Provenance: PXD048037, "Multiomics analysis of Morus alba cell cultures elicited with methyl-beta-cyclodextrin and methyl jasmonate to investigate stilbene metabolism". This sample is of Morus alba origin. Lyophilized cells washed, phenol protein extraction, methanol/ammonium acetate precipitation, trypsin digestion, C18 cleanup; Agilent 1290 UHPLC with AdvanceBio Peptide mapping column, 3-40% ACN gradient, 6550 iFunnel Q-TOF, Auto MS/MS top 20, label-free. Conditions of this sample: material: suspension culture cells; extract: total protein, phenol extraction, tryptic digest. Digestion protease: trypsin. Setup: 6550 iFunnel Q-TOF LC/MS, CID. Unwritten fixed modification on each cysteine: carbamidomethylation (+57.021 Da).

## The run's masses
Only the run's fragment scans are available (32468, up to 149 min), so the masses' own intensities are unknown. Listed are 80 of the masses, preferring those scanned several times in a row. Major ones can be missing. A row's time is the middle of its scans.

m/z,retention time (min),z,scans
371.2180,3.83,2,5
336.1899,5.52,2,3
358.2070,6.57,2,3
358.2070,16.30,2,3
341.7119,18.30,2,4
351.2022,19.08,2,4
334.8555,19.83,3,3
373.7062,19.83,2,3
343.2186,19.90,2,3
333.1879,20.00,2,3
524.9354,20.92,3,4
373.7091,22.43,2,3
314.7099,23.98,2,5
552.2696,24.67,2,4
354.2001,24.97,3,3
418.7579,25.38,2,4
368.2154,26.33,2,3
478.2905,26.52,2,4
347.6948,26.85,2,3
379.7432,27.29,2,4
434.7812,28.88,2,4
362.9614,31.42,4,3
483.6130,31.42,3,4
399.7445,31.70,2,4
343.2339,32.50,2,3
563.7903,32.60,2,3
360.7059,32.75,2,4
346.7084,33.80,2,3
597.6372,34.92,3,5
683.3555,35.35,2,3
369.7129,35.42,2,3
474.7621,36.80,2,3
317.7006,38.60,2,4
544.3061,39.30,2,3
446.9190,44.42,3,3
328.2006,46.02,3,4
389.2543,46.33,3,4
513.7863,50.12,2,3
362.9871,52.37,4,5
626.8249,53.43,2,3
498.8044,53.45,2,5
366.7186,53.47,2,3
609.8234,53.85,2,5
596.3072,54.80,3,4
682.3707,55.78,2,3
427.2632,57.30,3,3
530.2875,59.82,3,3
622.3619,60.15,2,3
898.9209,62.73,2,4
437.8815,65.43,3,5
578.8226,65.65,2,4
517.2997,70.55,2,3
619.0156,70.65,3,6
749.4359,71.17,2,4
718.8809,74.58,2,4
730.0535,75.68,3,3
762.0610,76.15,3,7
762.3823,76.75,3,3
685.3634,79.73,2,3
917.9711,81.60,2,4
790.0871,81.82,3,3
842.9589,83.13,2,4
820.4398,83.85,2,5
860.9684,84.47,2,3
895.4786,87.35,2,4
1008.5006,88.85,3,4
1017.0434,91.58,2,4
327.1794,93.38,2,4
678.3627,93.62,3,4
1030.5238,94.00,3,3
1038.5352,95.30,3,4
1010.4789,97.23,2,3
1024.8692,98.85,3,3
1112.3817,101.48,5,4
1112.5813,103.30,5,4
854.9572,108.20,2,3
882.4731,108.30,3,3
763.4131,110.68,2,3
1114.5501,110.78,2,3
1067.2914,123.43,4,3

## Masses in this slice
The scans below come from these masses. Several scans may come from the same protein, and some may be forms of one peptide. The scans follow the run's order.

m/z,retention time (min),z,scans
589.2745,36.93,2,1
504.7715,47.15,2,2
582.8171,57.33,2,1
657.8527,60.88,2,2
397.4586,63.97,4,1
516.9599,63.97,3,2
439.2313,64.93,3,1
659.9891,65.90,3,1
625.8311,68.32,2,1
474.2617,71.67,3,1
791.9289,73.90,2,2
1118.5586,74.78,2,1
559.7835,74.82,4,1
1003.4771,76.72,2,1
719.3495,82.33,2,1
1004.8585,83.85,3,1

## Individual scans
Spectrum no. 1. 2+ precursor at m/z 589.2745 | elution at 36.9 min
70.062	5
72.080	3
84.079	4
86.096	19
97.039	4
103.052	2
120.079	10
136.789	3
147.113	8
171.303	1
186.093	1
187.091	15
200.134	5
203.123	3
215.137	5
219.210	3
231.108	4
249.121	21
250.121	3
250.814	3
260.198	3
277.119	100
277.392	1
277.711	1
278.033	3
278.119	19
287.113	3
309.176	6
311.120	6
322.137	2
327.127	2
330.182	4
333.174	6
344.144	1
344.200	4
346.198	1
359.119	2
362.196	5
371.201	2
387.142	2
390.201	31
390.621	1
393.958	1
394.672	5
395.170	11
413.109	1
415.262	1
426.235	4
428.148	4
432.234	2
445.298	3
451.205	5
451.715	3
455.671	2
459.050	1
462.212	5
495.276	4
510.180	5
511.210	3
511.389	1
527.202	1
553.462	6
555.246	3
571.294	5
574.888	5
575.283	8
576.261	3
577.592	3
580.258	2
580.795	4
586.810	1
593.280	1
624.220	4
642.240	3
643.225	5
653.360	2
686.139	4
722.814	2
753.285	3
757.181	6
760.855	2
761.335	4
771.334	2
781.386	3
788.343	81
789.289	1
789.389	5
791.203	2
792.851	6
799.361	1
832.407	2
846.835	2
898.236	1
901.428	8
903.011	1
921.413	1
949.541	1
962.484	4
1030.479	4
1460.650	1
Plausible peptides: {"FEIPDNEADK": "99%"}
Ion assignments: 277.119 [b2], 788.343 [y7], 390.201 [b3], 249.121 [a2], 86.096 [immonium L/I], 120.079 [immonium F], 901.428 [y8], 147.113 [y1], 333.174 [y3], 462.212 [y4], 70.062 [immonium P], 394.672 [y7++], 1030.479 [y9], 642.240 [internal PDNEAD], 576.261 [y5], 580.258 [parent-H2O++], 359.119 [internal DNE], 327.127 [internal PDN]

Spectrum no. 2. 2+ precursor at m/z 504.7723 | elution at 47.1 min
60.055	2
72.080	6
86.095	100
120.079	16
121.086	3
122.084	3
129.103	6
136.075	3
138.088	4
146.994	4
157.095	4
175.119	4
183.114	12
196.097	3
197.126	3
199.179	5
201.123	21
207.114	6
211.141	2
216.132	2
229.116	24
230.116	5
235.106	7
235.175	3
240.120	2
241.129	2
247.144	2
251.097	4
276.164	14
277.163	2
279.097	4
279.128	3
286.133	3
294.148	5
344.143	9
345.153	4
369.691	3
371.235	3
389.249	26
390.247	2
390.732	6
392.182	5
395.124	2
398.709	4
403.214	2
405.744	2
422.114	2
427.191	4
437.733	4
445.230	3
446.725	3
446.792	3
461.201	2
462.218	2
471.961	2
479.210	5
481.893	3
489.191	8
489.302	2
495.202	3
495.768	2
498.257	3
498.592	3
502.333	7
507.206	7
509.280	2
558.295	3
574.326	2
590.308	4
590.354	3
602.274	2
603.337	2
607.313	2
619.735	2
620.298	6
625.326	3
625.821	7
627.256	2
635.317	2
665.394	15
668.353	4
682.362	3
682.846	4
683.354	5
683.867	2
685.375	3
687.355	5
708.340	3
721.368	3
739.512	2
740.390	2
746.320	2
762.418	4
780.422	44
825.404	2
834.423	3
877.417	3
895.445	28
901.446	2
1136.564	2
Plausible peptides: {"LDDYLLTR": "99%"}
Ion assignments: 86.095 [immonium L/I], 780.422 [y6], 895.445 [y7], 389.249 [y3], 229.116 [b2], 201.123 [a2], 665.394 [y5], 276.164 [y2], 344.143 [b3], 489.191 [b4-H2O], 502.333 [y4], 507.206 [b4], 620.298 [b5], 479.210 [a4], 392.182 [internal DYL], 175.119 [y1], 279.097 [internal DY], 762.418 [y6-H2O], 136.075 [immonium Y], 834.423 [b7], 371.235 [y3-H2O], 495.768 [parent-H2O++], 602.274 [b5-H2O]

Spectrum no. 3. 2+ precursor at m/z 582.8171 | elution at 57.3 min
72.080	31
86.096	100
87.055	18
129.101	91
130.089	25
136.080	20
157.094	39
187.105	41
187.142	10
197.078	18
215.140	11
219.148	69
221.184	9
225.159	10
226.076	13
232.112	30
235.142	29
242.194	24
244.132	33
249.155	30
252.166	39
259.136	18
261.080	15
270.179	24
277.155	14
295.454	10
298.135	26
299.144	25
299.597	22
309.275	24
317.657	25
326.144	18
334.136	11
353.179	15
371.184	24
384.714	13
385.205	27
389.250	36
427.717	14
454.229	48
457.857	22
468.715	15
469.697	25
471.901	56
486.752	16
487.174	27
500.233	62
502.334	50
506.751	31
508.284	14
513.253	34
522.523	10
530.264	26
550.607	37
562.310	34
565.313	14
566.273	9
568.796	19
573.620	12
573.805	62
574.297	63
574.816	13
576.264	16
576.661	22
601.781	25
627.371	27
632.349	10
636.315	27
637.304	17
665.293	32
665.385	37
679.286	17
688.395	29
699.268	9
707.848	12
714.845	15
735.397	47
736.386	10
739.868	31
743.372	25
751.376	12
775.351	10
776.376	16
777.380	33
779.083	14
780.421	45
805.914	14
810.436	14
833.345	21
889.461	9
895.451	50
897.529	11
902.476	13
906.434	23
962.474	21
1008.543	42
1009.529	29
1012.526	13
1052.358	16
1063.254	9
Compared with scan 2, this peptide measures about 156.09 Da heavier. The peaks in common include that scan's y3, y4, y6 and y7. Moved by the same mass: scan 2's b2 to 385.205 (b3 here), b3 to 500.233 (b4 here), b5 to 776.376 (b6 here).
Plausible peptides: {"(fo)-KLDDYLLTR": "75%", "K(fo)LDDYLLTR": "10%"}
The peaks do not settle the modification site.
Ion assignments for the first candidate: 86.096 [immonium L/I], 129.101 [a1], 574.297 [parent-NH3++], 500.233 [b4], 573.805 [parent-H2O++], 895.451 [y7], 502.334 [y4], 780.421 [y6], 1008.543 [y8], 389.250 [y3], 385.205 [b3], 270.179 [b2], 259.136 [y2-NH3], 776.376 [b6], 486.752 [b8-H2O++], 889.461 [b7]

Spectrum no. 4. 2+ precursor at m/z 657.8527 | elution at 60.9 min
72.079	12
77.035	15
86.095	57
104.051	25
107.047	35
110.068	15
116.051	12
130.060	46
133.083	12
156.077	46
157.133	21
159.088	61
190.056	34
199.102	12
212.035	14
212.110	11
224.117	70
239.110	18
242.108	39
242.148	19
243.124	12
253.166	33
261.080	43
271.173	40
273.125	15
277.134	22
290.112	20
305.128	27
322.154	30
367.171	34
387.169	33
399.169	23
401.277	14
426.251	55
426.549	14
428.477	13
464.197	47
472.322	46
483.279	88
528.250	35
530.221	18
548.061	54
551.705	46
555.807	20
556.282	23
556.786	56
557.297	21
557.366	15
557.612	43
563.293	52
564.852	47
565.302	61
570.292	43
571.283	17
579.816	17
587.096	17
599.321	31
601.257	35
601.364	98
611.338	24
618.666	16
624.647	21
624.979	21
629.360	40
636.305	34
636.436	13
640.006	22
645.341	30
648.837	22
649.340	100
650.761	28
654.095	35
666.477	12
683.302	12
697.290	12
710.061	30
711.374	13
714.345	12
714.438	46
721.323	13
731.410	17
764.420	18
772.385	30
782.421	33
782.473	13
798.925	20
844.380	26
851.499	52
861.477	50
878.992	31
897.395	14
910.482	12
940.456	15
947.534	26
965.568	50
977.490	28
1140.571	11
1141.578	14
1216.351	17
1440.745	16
Plausible peptides: {"WYNHIEALLR": "99%"}
Ion assignments: 649.340 [parent-NH3++], 601.364 [y5], 483.279 [y8++], 86.095 [immonium L/I], 426.251 [y7++], 851.499 [y7], 965.568 [y8], 464.197 [b3], 472.322 [y4], 714.438 [y6], 271.173 [y2-NH3], 601.257 [b4], 322.154 [a2], 947.534 [y8-H2O], 648.837 [parent-H2O++], 555.807 [y9-H2O++], 1141.578 [b9 iso1], 897.395 [b7-NH3], 714.345 [b5], 1140.571 [b9]

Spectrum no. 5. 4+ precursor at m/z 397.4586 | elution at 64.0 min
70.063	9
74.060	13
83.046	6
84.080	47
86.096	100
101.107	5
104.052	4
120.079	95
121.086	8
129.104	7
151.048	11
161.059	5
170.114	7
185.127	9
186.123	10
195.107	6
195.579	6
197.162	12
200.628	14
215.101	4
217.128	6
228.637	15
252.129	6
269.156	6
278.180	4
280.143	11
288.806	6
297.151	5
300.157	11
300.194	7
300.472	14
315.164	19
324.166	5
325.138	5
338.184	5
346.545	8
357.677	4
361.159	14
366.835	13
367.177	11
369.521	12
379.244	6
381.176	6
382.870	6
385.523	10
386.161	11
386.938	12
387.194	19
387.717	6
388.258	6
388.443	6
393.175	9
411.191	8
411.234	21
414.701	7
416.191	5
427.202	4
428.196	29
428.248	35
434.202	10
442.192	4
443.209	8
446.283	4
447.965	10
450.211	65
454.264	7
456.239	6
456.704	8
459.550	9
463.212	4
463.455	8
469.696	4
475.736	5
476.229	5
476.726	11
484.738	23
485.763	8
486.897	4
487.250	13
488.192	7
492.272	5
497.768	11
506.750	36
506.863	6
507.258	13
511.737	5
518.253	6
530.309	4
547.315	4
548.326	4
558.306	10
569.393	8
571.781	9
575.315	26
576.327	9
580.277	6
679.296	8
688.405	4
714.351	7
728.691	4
Plausible peptides: {"KGELFLADVSTQLK plus a calcium ion in place of two protons (+37.947 Da), site not determined": "90%"}
Ion assignments: 86.096 [immonium L/I], 120.079 [immonium F], 450.211 [y8++], 84.080 [immonium K-NH3], 506.750 [y9++], 428.248 [b4], 575.315 [b5], 315.164 [b3], 74.060 [y1++], 186.123 [b2], 576.327 [y5], 571.781 [y10-NH3++], 456.704 [b8++], 414.701 [y7++], 388.258 [y3], 580.277 [y10++], 101.107 [a1], 297.151 [b3-H2O], 688.405 [b6]

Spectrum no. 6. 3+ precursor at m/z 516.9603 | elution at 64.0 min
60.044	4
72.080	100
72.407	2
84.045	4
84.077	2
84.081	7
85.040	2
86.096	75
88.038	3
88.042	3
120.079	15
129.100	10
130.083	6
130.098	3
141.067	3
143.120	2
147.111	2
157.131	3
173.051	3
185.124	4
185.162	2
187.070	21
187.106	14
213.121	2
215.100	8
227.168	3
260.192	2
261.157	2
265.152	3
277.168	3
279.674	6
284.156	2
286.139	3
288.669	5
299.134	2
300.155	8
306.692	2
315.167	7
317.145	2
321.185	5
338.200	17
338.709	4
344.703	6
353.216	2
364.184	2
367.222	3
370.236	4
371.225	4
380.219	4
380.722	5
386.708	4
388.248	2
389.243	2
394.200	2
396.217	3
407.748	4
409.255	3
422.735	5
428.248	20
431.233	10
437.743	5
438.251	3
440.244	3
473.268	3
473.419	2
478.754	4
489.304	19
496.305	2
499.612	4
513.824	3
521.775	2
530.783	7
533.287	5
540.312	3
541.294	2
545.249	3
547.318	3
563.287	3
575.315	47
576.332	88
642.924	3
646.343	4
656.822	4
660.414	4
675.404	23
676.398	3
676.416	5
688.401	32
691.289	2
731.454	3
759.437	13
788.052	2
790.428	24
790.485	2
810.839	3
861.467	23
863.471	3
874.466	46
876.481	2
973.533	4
Compared with scan 5, the neutral mass is about 37.95 Da lighter. Shared peaks include scan 5's b3, b4, b5, b6, y3 and y5. Moved by the same mass, divided by the ion's charge: that scan's b8++ to 437.743, y8++ to 431.233.
Plausible peptides: {"KGELFLADVSTQLK": "99%"}
Ion assignments: 72.080 [immonium V], 576.332 [y5], 86.096 [immonium L/I], 575.315 [b5], 874.466 [b8], 688.401 [b6], 790.428 [y7], 675.404 [y6], 861.467 [y8], 187.070 [internal GE], 428.248 [b4], 489.304 [y4], 338.200 [y6++], 120.079 [immonium F], 187.106 [internal VS], 759.437 [b7], 431.233 [y8++], 129.100 [y1-H2O], 300.155 [internal GEL], 215.100 [internal DV], 315.167 [b3], 530.783 [b10++], 84.081 [immonium K-NH3], 344.703 [b6++], 437.743 [b8++], 288.669 [y5++], 371.225 [y3-NH3], 60.044 [immonium S], 478.754 [b9-NH3++], 380.219 [b7++], 84.045 [immonium E-H2O], 386.708 [y7-H2O++], 973.533 [b9], 547.318 [a5], 286.139 [internal ADV], 88.038 [immonium D], 147.111 [y1], 261.157 [internal LF], 260.192 [y2], 317.145 [internal STQ], 388.248 [y3], 521.775 [b10-H2O++], 299.134 [internal STQ-H2O]

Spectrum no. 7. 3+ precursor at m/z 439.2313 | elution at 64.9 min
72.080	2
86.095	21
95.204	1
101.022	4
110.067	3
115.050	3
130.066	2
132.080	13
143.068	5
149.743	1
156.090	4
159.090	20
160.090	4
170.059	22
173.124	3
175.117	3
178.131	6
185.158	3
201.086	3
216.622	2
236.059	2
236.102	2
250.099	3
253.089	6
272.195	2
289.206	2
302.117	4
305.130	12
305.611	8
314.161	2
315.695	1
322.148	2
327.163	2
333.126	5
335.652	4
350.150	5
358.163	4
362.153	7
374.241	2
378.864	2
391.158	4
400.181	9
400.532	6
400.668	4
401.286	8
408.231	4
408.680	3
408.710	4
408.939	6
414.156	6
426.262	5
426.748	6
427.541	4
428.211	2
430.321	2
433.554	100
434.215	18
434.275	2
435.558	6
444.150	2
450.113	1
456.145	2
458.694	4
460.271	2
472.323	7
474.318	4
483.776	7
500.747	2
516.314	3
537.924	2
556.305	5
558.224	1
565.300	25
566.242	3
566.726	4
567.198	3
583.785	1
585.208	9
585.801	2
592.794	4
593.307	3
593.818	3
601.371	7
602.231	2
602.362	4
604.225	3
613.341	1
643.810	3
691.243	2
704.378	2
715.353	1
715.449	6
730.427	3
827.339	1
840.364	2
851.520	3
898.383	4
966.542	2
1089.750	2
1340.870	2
Against scan 4, the neutral mass is about 0.98 Da heavier. Shared peaks include scan 4's y4, y5 and y7++. Shifted by that mass, divided by the ion's charge: scan 4's b4 to 602.231, y8 to 966.542, y8++ to 483.776.
Plausible peptides: {"WYN(deam)HIEALLR": "98%"}
Ion assignments: 433.554 [parent-NH3+++], 565.300 [y9++], 86.095 [immonium L/I], 159.090 [immonium W], 585.208 [b4-NH3], 401.286 [y3], 472.323 [y4], 483.776 [y8++], 601.371 [y5], 556.305 [y9-H2O++], 350.150 [b2], 426.262 [y7++], 358.163 [b5++], 898.383 [b7-NH3], 201.086 [internal EA], 175.117 [y1], 851.520 [y7], 966.542 [y8], 602.231 [b4], 827.339 [b6-NH3]

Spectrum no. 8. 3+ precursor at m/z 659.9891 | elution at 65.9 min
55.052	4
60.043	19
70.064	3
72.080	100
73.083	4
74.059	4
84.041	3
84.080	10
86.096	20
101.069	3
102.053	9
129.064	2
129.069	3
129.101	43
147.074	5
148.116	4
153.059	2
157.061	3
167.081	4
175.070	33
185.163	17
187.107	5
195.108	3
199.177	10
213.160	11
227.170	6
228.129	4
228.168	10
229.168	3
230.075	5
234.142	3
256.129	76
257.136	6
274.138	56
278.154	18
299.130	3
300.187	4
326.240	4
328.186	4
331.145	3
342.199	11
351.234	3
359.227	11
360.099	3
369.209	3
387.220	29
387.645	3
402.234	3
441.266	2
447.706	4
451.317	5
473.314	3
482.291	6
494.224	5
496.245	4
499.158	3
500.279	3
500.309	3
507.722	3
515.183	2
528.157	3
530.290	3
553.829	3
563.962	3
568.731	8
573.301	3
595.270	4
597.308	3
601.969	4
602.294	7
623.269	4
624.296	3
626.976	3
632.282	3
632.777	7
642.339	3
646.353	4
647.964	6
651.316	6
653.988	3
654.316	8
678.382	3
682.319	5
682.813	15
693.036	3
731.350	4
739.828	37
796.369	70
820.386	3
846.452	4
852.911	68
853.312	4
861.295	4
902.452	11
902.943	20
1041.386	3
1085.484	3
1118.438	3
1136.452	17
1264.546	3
Plausible peptides: {"SSVLLDVKPWDDETDMK": "99%"}
Ion assignments: 72.080 [immonium V], 256.129 [b3-H2O], 796.369 [y13++], 852.911 [y14++], 274.138 [b3], 129.101 [y1-H2O], 739.828 [y12++], 175.070 [b2], 387.220 [b4], 86.096 [immonium L/I], 60.043 [a1], 278.154 [y2], 1136.452 [y9], 185.163 [internal VL-CO], 342.199 [internal LLD], 902.452 [y15++], 213.160 [internal VL], 359.227 [a4], 84.080 [immonium K-NH3], 228.168 [internal VK], 568.731 [y9++], 654.316 [parent-NH3+++], 632.777 [y10++], 482.291 [b5-H2O], 187.107 [internal SV], 682.319 [y11++], 494.224 [y4], 147.074 [a2], 74.059 [y1++], 623.269 [y5], 853.312 [y7], 326.240 [internal VLL], 73.083 [immonium V iso1], 328.186 [internal LDV], 369.209 [b4-H2O], 653.988 [parent-H2O+++], 157.061 [b2-H2O], 70.064 [immonium P], 500.309 [b5], 1118.438 [y9-H2O], 1264.546 [y10], 441.266 [internal VLLD]

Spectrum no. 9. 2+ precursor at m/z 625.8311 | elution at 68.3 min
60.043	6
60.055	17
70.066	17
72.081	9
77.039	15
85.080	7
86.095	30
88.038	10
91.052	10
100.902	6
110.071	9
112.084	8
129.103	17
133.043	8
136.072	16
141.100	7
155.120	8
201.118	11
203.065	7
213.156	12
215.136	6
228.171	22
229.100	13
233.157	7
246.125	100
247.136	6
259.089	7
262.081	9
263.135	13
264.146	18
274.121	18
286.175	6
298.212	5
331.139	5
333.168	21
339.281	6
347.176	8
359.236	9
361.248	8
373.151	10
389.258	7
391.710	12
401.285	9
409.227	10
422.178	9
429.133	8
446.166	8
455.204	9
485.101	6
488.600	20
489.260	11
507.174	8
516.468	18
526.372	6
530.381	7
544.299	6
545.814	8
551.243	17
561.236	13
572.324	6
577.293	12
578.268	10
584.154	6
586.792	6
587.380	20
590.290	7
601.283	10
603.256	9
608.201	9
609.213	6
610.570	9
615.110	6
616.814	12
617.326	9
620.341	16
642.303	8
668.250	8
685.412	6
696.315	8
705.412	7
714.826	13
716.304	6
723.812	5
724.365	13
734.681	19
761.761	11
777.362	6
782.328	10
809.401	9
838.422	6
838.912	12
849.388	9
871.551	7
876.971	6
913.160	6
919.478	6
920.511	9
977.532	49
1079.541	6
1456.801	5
Plausible peptides: none found

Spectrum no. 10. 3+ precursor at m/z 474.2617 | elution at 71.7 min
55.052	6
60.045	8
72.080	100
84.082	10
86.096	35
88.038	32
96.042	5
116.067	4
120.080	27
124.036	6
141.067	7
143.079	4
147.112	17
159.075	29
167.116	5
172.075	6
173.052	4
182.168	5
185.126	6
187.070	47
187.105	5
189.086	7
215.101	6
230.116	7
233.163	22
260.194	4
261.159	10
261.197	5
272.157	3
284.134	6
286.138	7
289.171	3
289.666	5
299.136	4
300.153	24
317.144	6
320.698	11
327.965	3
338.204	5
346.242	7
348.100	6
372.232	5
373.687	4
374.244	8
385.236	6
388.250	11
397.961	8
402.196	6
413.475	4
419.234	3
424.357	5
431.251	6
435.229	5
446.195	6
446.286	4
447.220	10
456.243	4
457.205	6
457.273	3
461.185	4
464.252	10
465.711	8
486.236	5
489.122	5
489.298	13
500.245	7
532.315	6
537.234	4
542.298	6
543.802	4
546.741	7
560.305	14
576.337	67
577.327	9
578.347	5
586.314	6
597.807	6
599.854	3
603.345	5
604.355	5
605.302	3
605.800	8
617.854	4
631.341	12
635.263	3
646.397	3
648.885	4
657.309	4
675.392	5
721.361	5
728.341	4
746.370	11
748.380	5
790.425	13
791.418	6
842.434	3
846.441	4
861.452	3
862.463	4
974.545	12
Against scan 6, this peptide measures about 128.10 Da lighter. Recurring here: scan 6's y2, y3, y4, y5, y6, y6++, y7 and y8. Moved by the same mass: that scan's b3 to 187.070 (b2 here), b4 to 300.153 (b3 here), b5 to 447.220 (b4 here), b6 to 560.305 (b5 here), b7 to 631.341 (b6 here).
Plausible peptides: {"GELFLADVSTQLK": "99%"}
Ion assignments: 72.080 [immonium V], 576.337 [y5], 187.070 [b2], 86.096 [immonium L/I], 88.038 [immonium D], 159.075 [a2], 120.080 [immonium F], 300.153 [b3], 233.163 [internal LF-CO], 147.112 [y1], 560.305 [b5], 790.425 [y7], 489.298 [y4], 974.545 [y9], 631.341 [b6], 746.370 [b7], 388.250 [y3], 447.220 [b4], 84.082 [immonium K-NH3], 261.159 [internal LF], 60.045 [immonium S], 374.244 [internal LFL], 286.138 [internal ADV], 189.086 [internal ST], 215.101 [internal DV], 185.126 [internal LA], 542.298 [b5-H2O], 317.144 [internal STQ], 187.105 [internal VS], 675.392 [y6], 603.345 [a6], 338.204 [y6++], 260.194 [y2], 617.854 [y11++], 862.463 [y8 iso1], 861.452 [y8], 272.157 [a3]

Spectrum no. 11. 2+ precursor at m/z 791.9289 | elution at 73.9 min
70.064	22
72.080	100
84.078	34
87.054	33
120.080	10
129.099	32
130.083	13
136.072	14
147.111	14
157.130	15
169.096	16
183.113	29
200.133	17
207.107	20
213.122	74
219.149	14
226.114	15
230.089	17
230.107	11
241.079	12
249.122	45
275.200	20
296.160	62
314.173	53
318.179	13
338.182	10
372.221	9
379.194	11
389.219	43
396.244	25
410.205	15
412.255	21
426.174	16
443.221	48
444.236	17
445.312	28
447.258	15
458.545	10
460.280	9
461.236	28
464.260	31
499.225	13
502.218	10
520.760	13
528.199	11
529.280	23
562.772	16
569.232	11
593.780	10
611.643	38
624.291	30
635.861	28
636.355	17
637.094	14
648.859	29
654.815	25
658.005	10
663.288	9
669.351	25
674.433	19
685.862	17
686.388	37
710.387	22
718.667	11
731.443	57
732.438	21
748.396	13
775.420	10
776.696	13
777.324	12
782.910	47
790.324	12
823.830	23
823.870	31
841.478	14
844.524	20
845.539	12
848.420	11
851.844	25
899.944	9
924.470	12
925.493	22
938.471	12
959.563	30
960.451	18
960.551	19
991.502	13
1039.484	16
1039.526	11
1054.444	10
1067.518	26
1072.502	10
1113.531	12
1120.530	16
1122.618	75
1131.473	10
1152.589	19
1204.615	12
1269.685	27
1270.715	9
Plausible peptides: {"(ac)-AVTFYDLGSAAGLKK": "99%"}
Ion assignments: 72.080 [immonium V], 1122.618 [y11], 213.122 [b2], 296.160 [b3-H2O], 731.443 [y8], 314.173 [b3], 443.221 [b4-H2O], 782.910 [parent-H2O++], 959.563 [y10], 624.291 [b5], 445.312 [y4], 461.236 [b4], 1269.685 [y12], 1067.518 [b10], 844.524 [y9], 674.433 [y7], 685.862 [y13++], 1120.530 [b11-H2O], 147.111 [y1], 120.080 [immonium F]

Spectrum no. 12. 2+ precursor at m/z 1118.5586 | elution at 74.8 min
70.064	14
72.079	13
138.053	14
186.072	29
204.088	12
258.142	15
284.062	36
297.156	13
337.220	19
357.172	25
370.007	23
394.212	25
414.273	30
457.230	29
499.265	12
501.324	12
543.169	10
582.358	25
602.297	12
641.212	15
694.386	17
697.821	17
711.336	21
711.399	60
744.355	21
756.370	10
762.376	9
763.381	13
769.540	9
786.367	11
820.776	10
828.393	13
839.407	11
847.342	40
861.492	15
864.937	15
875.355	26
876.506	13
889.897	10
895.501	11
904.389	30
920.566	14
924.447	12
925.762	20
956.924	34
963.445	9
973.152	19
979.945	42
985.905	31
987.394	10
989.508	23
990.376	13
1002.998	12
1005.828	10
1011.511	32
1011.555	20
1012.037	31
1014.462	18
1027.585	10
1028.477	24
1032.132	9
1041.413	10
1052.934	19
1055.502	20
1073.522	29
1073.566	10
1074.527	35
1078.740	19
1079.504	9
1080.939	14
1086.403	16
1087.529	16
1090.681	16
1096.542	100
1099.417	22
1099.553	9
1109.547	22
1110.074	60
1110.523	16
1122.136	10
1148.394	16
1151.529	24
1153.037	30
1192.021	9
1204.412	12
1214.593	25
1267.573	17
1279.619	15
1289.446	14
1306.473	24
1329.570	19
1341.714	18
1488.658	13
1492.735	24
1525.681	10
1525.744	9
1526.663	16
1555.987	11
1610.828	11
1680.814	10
Plausible peptides: unknown

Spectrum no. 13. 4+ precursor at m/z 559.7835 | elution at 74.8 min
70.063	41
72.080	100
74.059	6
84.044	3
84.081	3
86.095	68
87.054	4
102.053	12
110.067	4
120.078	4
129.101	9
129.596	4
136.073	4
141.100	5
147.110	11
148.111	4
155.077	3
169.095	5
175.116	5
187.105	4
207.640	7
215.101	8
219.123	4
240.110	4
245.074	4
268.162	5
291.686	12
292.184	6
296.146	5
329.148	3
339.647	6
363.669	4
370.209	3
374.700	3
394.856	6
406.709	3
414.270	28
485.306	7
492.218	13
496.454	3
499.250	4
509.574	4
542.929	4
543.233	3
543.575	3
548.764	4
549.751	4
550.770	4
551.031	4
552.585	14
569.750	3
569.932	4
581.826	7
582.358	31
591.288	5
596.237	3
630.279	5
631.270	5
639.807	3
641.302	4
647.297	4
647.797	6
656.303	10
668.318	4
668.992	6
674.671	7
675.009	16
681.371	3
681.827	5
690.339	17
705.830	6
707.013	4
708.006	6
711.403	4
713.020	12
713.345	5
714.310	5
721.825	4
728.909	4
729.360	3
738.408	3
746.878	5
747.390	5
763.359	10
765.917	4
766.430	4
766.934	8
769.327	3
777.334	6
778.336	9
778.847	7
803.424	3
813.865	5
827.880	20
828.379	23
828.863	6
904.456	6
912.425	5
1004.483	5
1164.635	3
Plausible peptides: {"VDTNSNLLTTITVDEPAPGLK and a calcium ion in place of two protons (+37.947 Da), position not fixed by the fragments": "90%"}
Ion assignments: 72.080 [immonium V], 86.095 [immonium L/I], 70.063 [immonium P], 582.358 [y6], 414.270 [y4], 690.339 [y13++], 291.686 [y6++], 147.110 [y1], 129.101 [y1-H2O], 215.101 [b2], 485.306 [y5], 207.640 [y4++], 74.059 [y1++], 169.095 [internal PA], 141.100 [internal PA-CO], 631.270 [b6], 746.878 [y14++], 681.827 [y13-NH3++], 711.403 [y7], 187.105 [a2], 87.054 [immonium N], 639.807 [y12++], 803.424 [y15++], 84.081 [immonium K-NH3], 84.044 [immonium E-H2O]

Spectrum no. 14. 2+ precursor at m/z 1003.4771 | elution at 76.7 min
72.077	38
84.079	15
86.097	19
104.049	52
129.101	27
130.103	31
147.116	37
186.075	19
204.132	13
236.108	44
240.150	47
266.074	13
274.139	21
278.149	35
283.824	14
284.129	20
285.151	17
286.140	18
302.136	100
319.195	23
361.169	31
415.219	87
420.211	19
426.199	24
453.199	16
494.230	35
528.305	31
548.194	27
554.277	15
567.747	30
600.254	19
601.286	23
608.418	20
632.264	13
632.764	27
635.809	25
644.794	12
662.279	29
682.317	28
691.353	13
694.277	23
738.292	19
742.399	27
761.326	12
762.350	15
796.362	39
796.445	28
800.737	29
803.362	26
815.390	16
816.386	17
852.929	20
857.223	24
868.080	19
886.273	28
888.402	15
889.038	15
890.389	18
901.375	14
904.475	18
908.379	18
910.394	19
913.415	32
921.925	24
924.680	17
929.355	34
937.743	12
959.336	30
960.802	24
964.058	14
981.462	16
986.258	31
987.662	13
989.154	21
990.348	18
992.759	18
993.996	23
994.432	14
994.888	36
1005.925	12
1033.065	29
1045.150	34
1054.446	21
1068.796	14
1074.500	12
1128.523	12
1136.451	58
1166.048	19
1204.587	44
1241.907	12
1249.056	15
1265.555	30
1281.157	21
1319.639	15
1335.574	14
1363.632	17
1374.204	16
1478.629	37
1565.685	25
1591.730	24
Compared with scan 8, this peptide measures about 27.99 Da heavier. Recurring here: scan 8's y2, y4, y9, y11++ and y13++. Shifted by that mass: scan 8's b3 to 302.136, b4 to 415.219, b5 to 528.305.
Plausible peptides: {"(fo)-SSVLLDVKPWDDETDMK": "85%"}
Ion assignments: 302.136 [b3], 415.219 [b4], 1136.451 [y9], 796.362 [y13++], 1478.629 [y12], 278.149 [y2], 494.230 [y4], 528.305 [b5], 682.317 [y11++], 742.399 [b7], 129.101 [y1-H2O], 921.925 [b16-NH3++], 1591.730 [y13], 274.139 [a3], 284.129 [b3-H2O], 738.292 [y6], 86.097 [immonium L/I], 1363.632 [y11], 84.079 [immonium K-NH3]

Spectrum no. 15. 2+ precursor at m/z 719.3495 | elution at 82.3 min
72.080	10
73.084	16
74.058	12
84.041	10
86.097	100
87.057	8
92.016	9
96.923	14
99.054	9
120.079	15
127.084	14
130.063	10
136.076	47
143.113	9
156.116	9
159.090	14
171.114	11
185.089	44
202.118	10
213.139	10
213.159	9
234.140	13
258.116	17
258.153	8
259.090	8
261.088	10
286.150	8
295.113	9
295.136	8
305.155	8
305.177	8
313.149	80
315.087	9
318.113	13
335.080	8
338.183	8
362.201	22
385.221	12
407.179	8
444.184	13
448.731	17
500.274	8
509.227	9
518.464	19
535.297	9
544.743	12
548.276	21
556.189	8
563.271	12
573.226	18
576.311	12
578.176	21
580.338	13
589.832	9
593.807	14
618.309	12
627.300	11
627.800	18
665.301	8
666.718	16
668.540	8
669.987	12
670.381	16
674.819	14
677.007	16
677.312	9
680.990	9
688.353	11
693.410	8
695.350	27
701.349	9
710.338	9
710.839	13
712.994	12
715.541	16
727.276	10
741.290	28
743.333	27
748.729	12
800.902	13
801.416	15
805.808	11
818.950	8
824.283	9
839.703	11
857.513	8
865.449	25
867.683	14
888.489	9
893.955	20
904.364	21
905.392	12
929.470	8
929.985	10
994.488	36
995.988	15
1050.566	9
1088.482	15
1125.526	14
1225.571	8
Plausible peptides: {"(fo)-GVQMEGLFWGASK": "90%"}
Ion assignments: 86.097 [immonium L/I], 313.149 [b3], 185.089 [b2], 994.488 [y9], 695.350 [y6], 743.333 [b7], 865.449 [y8], 362.201 [y4], 548.276 [y5], 573.226 [b5], 120.079 [immonium F], 159.090 [immonium W], 1125.526 [y10], 234.140 [y2], 710.839 [parent-NH3++], 444.184 [b4], 563.271 [y10++], 627.300 [y11++], 72.080 [immonium V], 710.338 [parent-H2O++], 305.177 [y3], 295.136 [b3-H2O]

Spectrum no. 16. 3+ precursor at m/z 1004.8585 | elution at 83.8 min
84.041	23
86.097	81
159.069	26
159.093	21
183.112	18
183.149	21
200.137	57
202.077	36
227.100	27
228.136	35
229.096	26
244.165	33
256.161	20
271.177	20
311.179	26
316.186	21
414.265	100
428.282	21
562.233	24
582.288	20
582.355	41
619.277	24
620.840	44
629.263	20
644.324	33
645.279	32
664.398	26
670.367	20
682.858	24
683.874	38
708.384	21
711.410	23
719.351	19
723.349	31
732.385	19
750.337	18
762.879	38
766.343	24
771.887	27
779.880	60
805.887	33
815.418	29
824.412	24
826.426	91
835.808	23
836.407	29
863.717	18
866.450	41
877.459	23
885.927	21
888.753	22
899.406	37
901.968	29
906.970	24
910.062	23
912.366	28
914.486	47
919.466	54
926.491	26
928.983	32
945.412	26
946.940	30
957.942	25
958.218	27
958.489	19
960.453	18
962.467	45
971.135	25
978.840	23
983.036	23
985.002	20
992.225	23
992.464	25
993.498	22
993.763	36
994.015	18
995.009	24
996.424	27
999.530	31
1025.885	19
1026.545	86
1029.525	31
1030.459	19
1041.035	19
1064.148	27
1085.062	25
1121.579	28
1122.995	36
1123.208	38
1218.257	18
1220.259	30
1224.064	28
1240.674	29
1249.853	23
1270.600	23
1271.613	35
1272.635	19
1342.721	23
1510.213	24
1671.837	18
Against scan 13, the neutral mass is about 776.45 Da heavier. Recurring here: that scan's y4, y6 and y7.
Plausible peptides: {"NITTDVK(carb)VDTNSNLLTTITVDEPAPGLK": "85%"}
Ion assignments: 414.265 [y4], 826.426 [y8], 1026.545 [y10], 86.097 [immonium L/I], 779.880 [b14++], 200.137 [a2], 914.486 [b8], 620.840 [y12++], 582.355 [y6], 228.136 [b2], 644.324 [b6], 928.983 [b17-NH3++], 723.349 [b13++], 1029.525 [b9], 815.418 [b7], 1240.674 [y12], 1085.062 [b20-H2O++], 711.410 [y7], 1342.721 [y25++], 316.186 [internal ITT], 985.002 [b18-H2O++], 1041.035 [y20-H2O++], 1671.837 [b15], 994.015 [b18++]

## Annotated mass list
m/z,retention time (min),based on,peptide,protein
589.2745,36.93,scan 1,FEIPDNEADK,Acyl carrier protein (W9RQC9)
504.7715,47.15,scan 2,LDDYLLTR,Elongation factor 1-delta (W9RY62)
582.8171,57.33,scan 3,(fo)-KLDDYLLTR (site uncertain),Elongation factor 1-delta (W9RY62)
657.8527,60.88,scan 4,WYNHIEALLR,Elongation factor 1-delta (W9RY62)
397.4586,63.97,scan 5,KGELFLADVSTQLK with a calcium ion in place of two protons (+37.947 Da) (unlocalised),Mitochondrial outer membrane protein porin of 36 kDa (W9R9M3)
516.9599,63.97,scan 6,KGELFLADVSTQLK,Mitochondrial outer membrane protein porin of 36 kDa (W9R9M3)
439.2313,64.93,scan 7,WYN(deam)HIEALLR,Elongation factor 1-delta (W9RY62)
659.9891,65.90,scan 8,SSVLLDVKPWDDETDMK,Elongation factor 1-delta (W9RY62)
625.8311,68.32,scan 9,unknown,-
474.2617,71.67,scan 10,GELFLADVSTQLK,Mitochondrial outer membrane protein porin of 36 kDa (W9R9M3)
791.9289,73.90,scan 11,(ac)-AVTFYDLGSAAGLKK,Elongation factor 1-delta (W9RY62)
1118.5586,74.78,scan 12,unknown,-
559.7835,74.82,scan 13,VDTNSNLLTTITVDEPAPGLK + a calcium ion in place of two protons (+37.947 Da) (site open),Mitochondrial outer membrane protein porin of 36 kDa (W9R9M3)
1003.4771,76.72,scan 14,(fo)-SSVLLDVKPWDDETDMK,Elongation factor 1-delta (W9RY62)
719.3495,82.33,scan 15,(fo)-GVQMEGLFWGASK,Elongation factor 1-delta (W9RY62)
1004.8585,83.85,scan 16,NITTDVK(carb)VDTNSNLLTTITVDEPAPGLK,Mitochondrial outer membrane protein porin of 36 kDa (W9R9M3)

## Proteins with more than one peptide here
- Scans 2, 3, 4, 7, 8, 11, 14 and 15: 6 peptides of Elongation factor 1-delta (L484_005497, W9RY62, Morus notabilis). These scans cover residues 2-24, 57-66, 139-155 and 163-175 of its 241 residues.
- Scans 5, 6, 10, 13 and 16: 4 peptides of Mitochondrial outer membrane protein porin of 36 kDa (L484_021090, W9R9M3, Morus notabilis). These scans cover residues 48-61 and 64-91 of its 276 residues.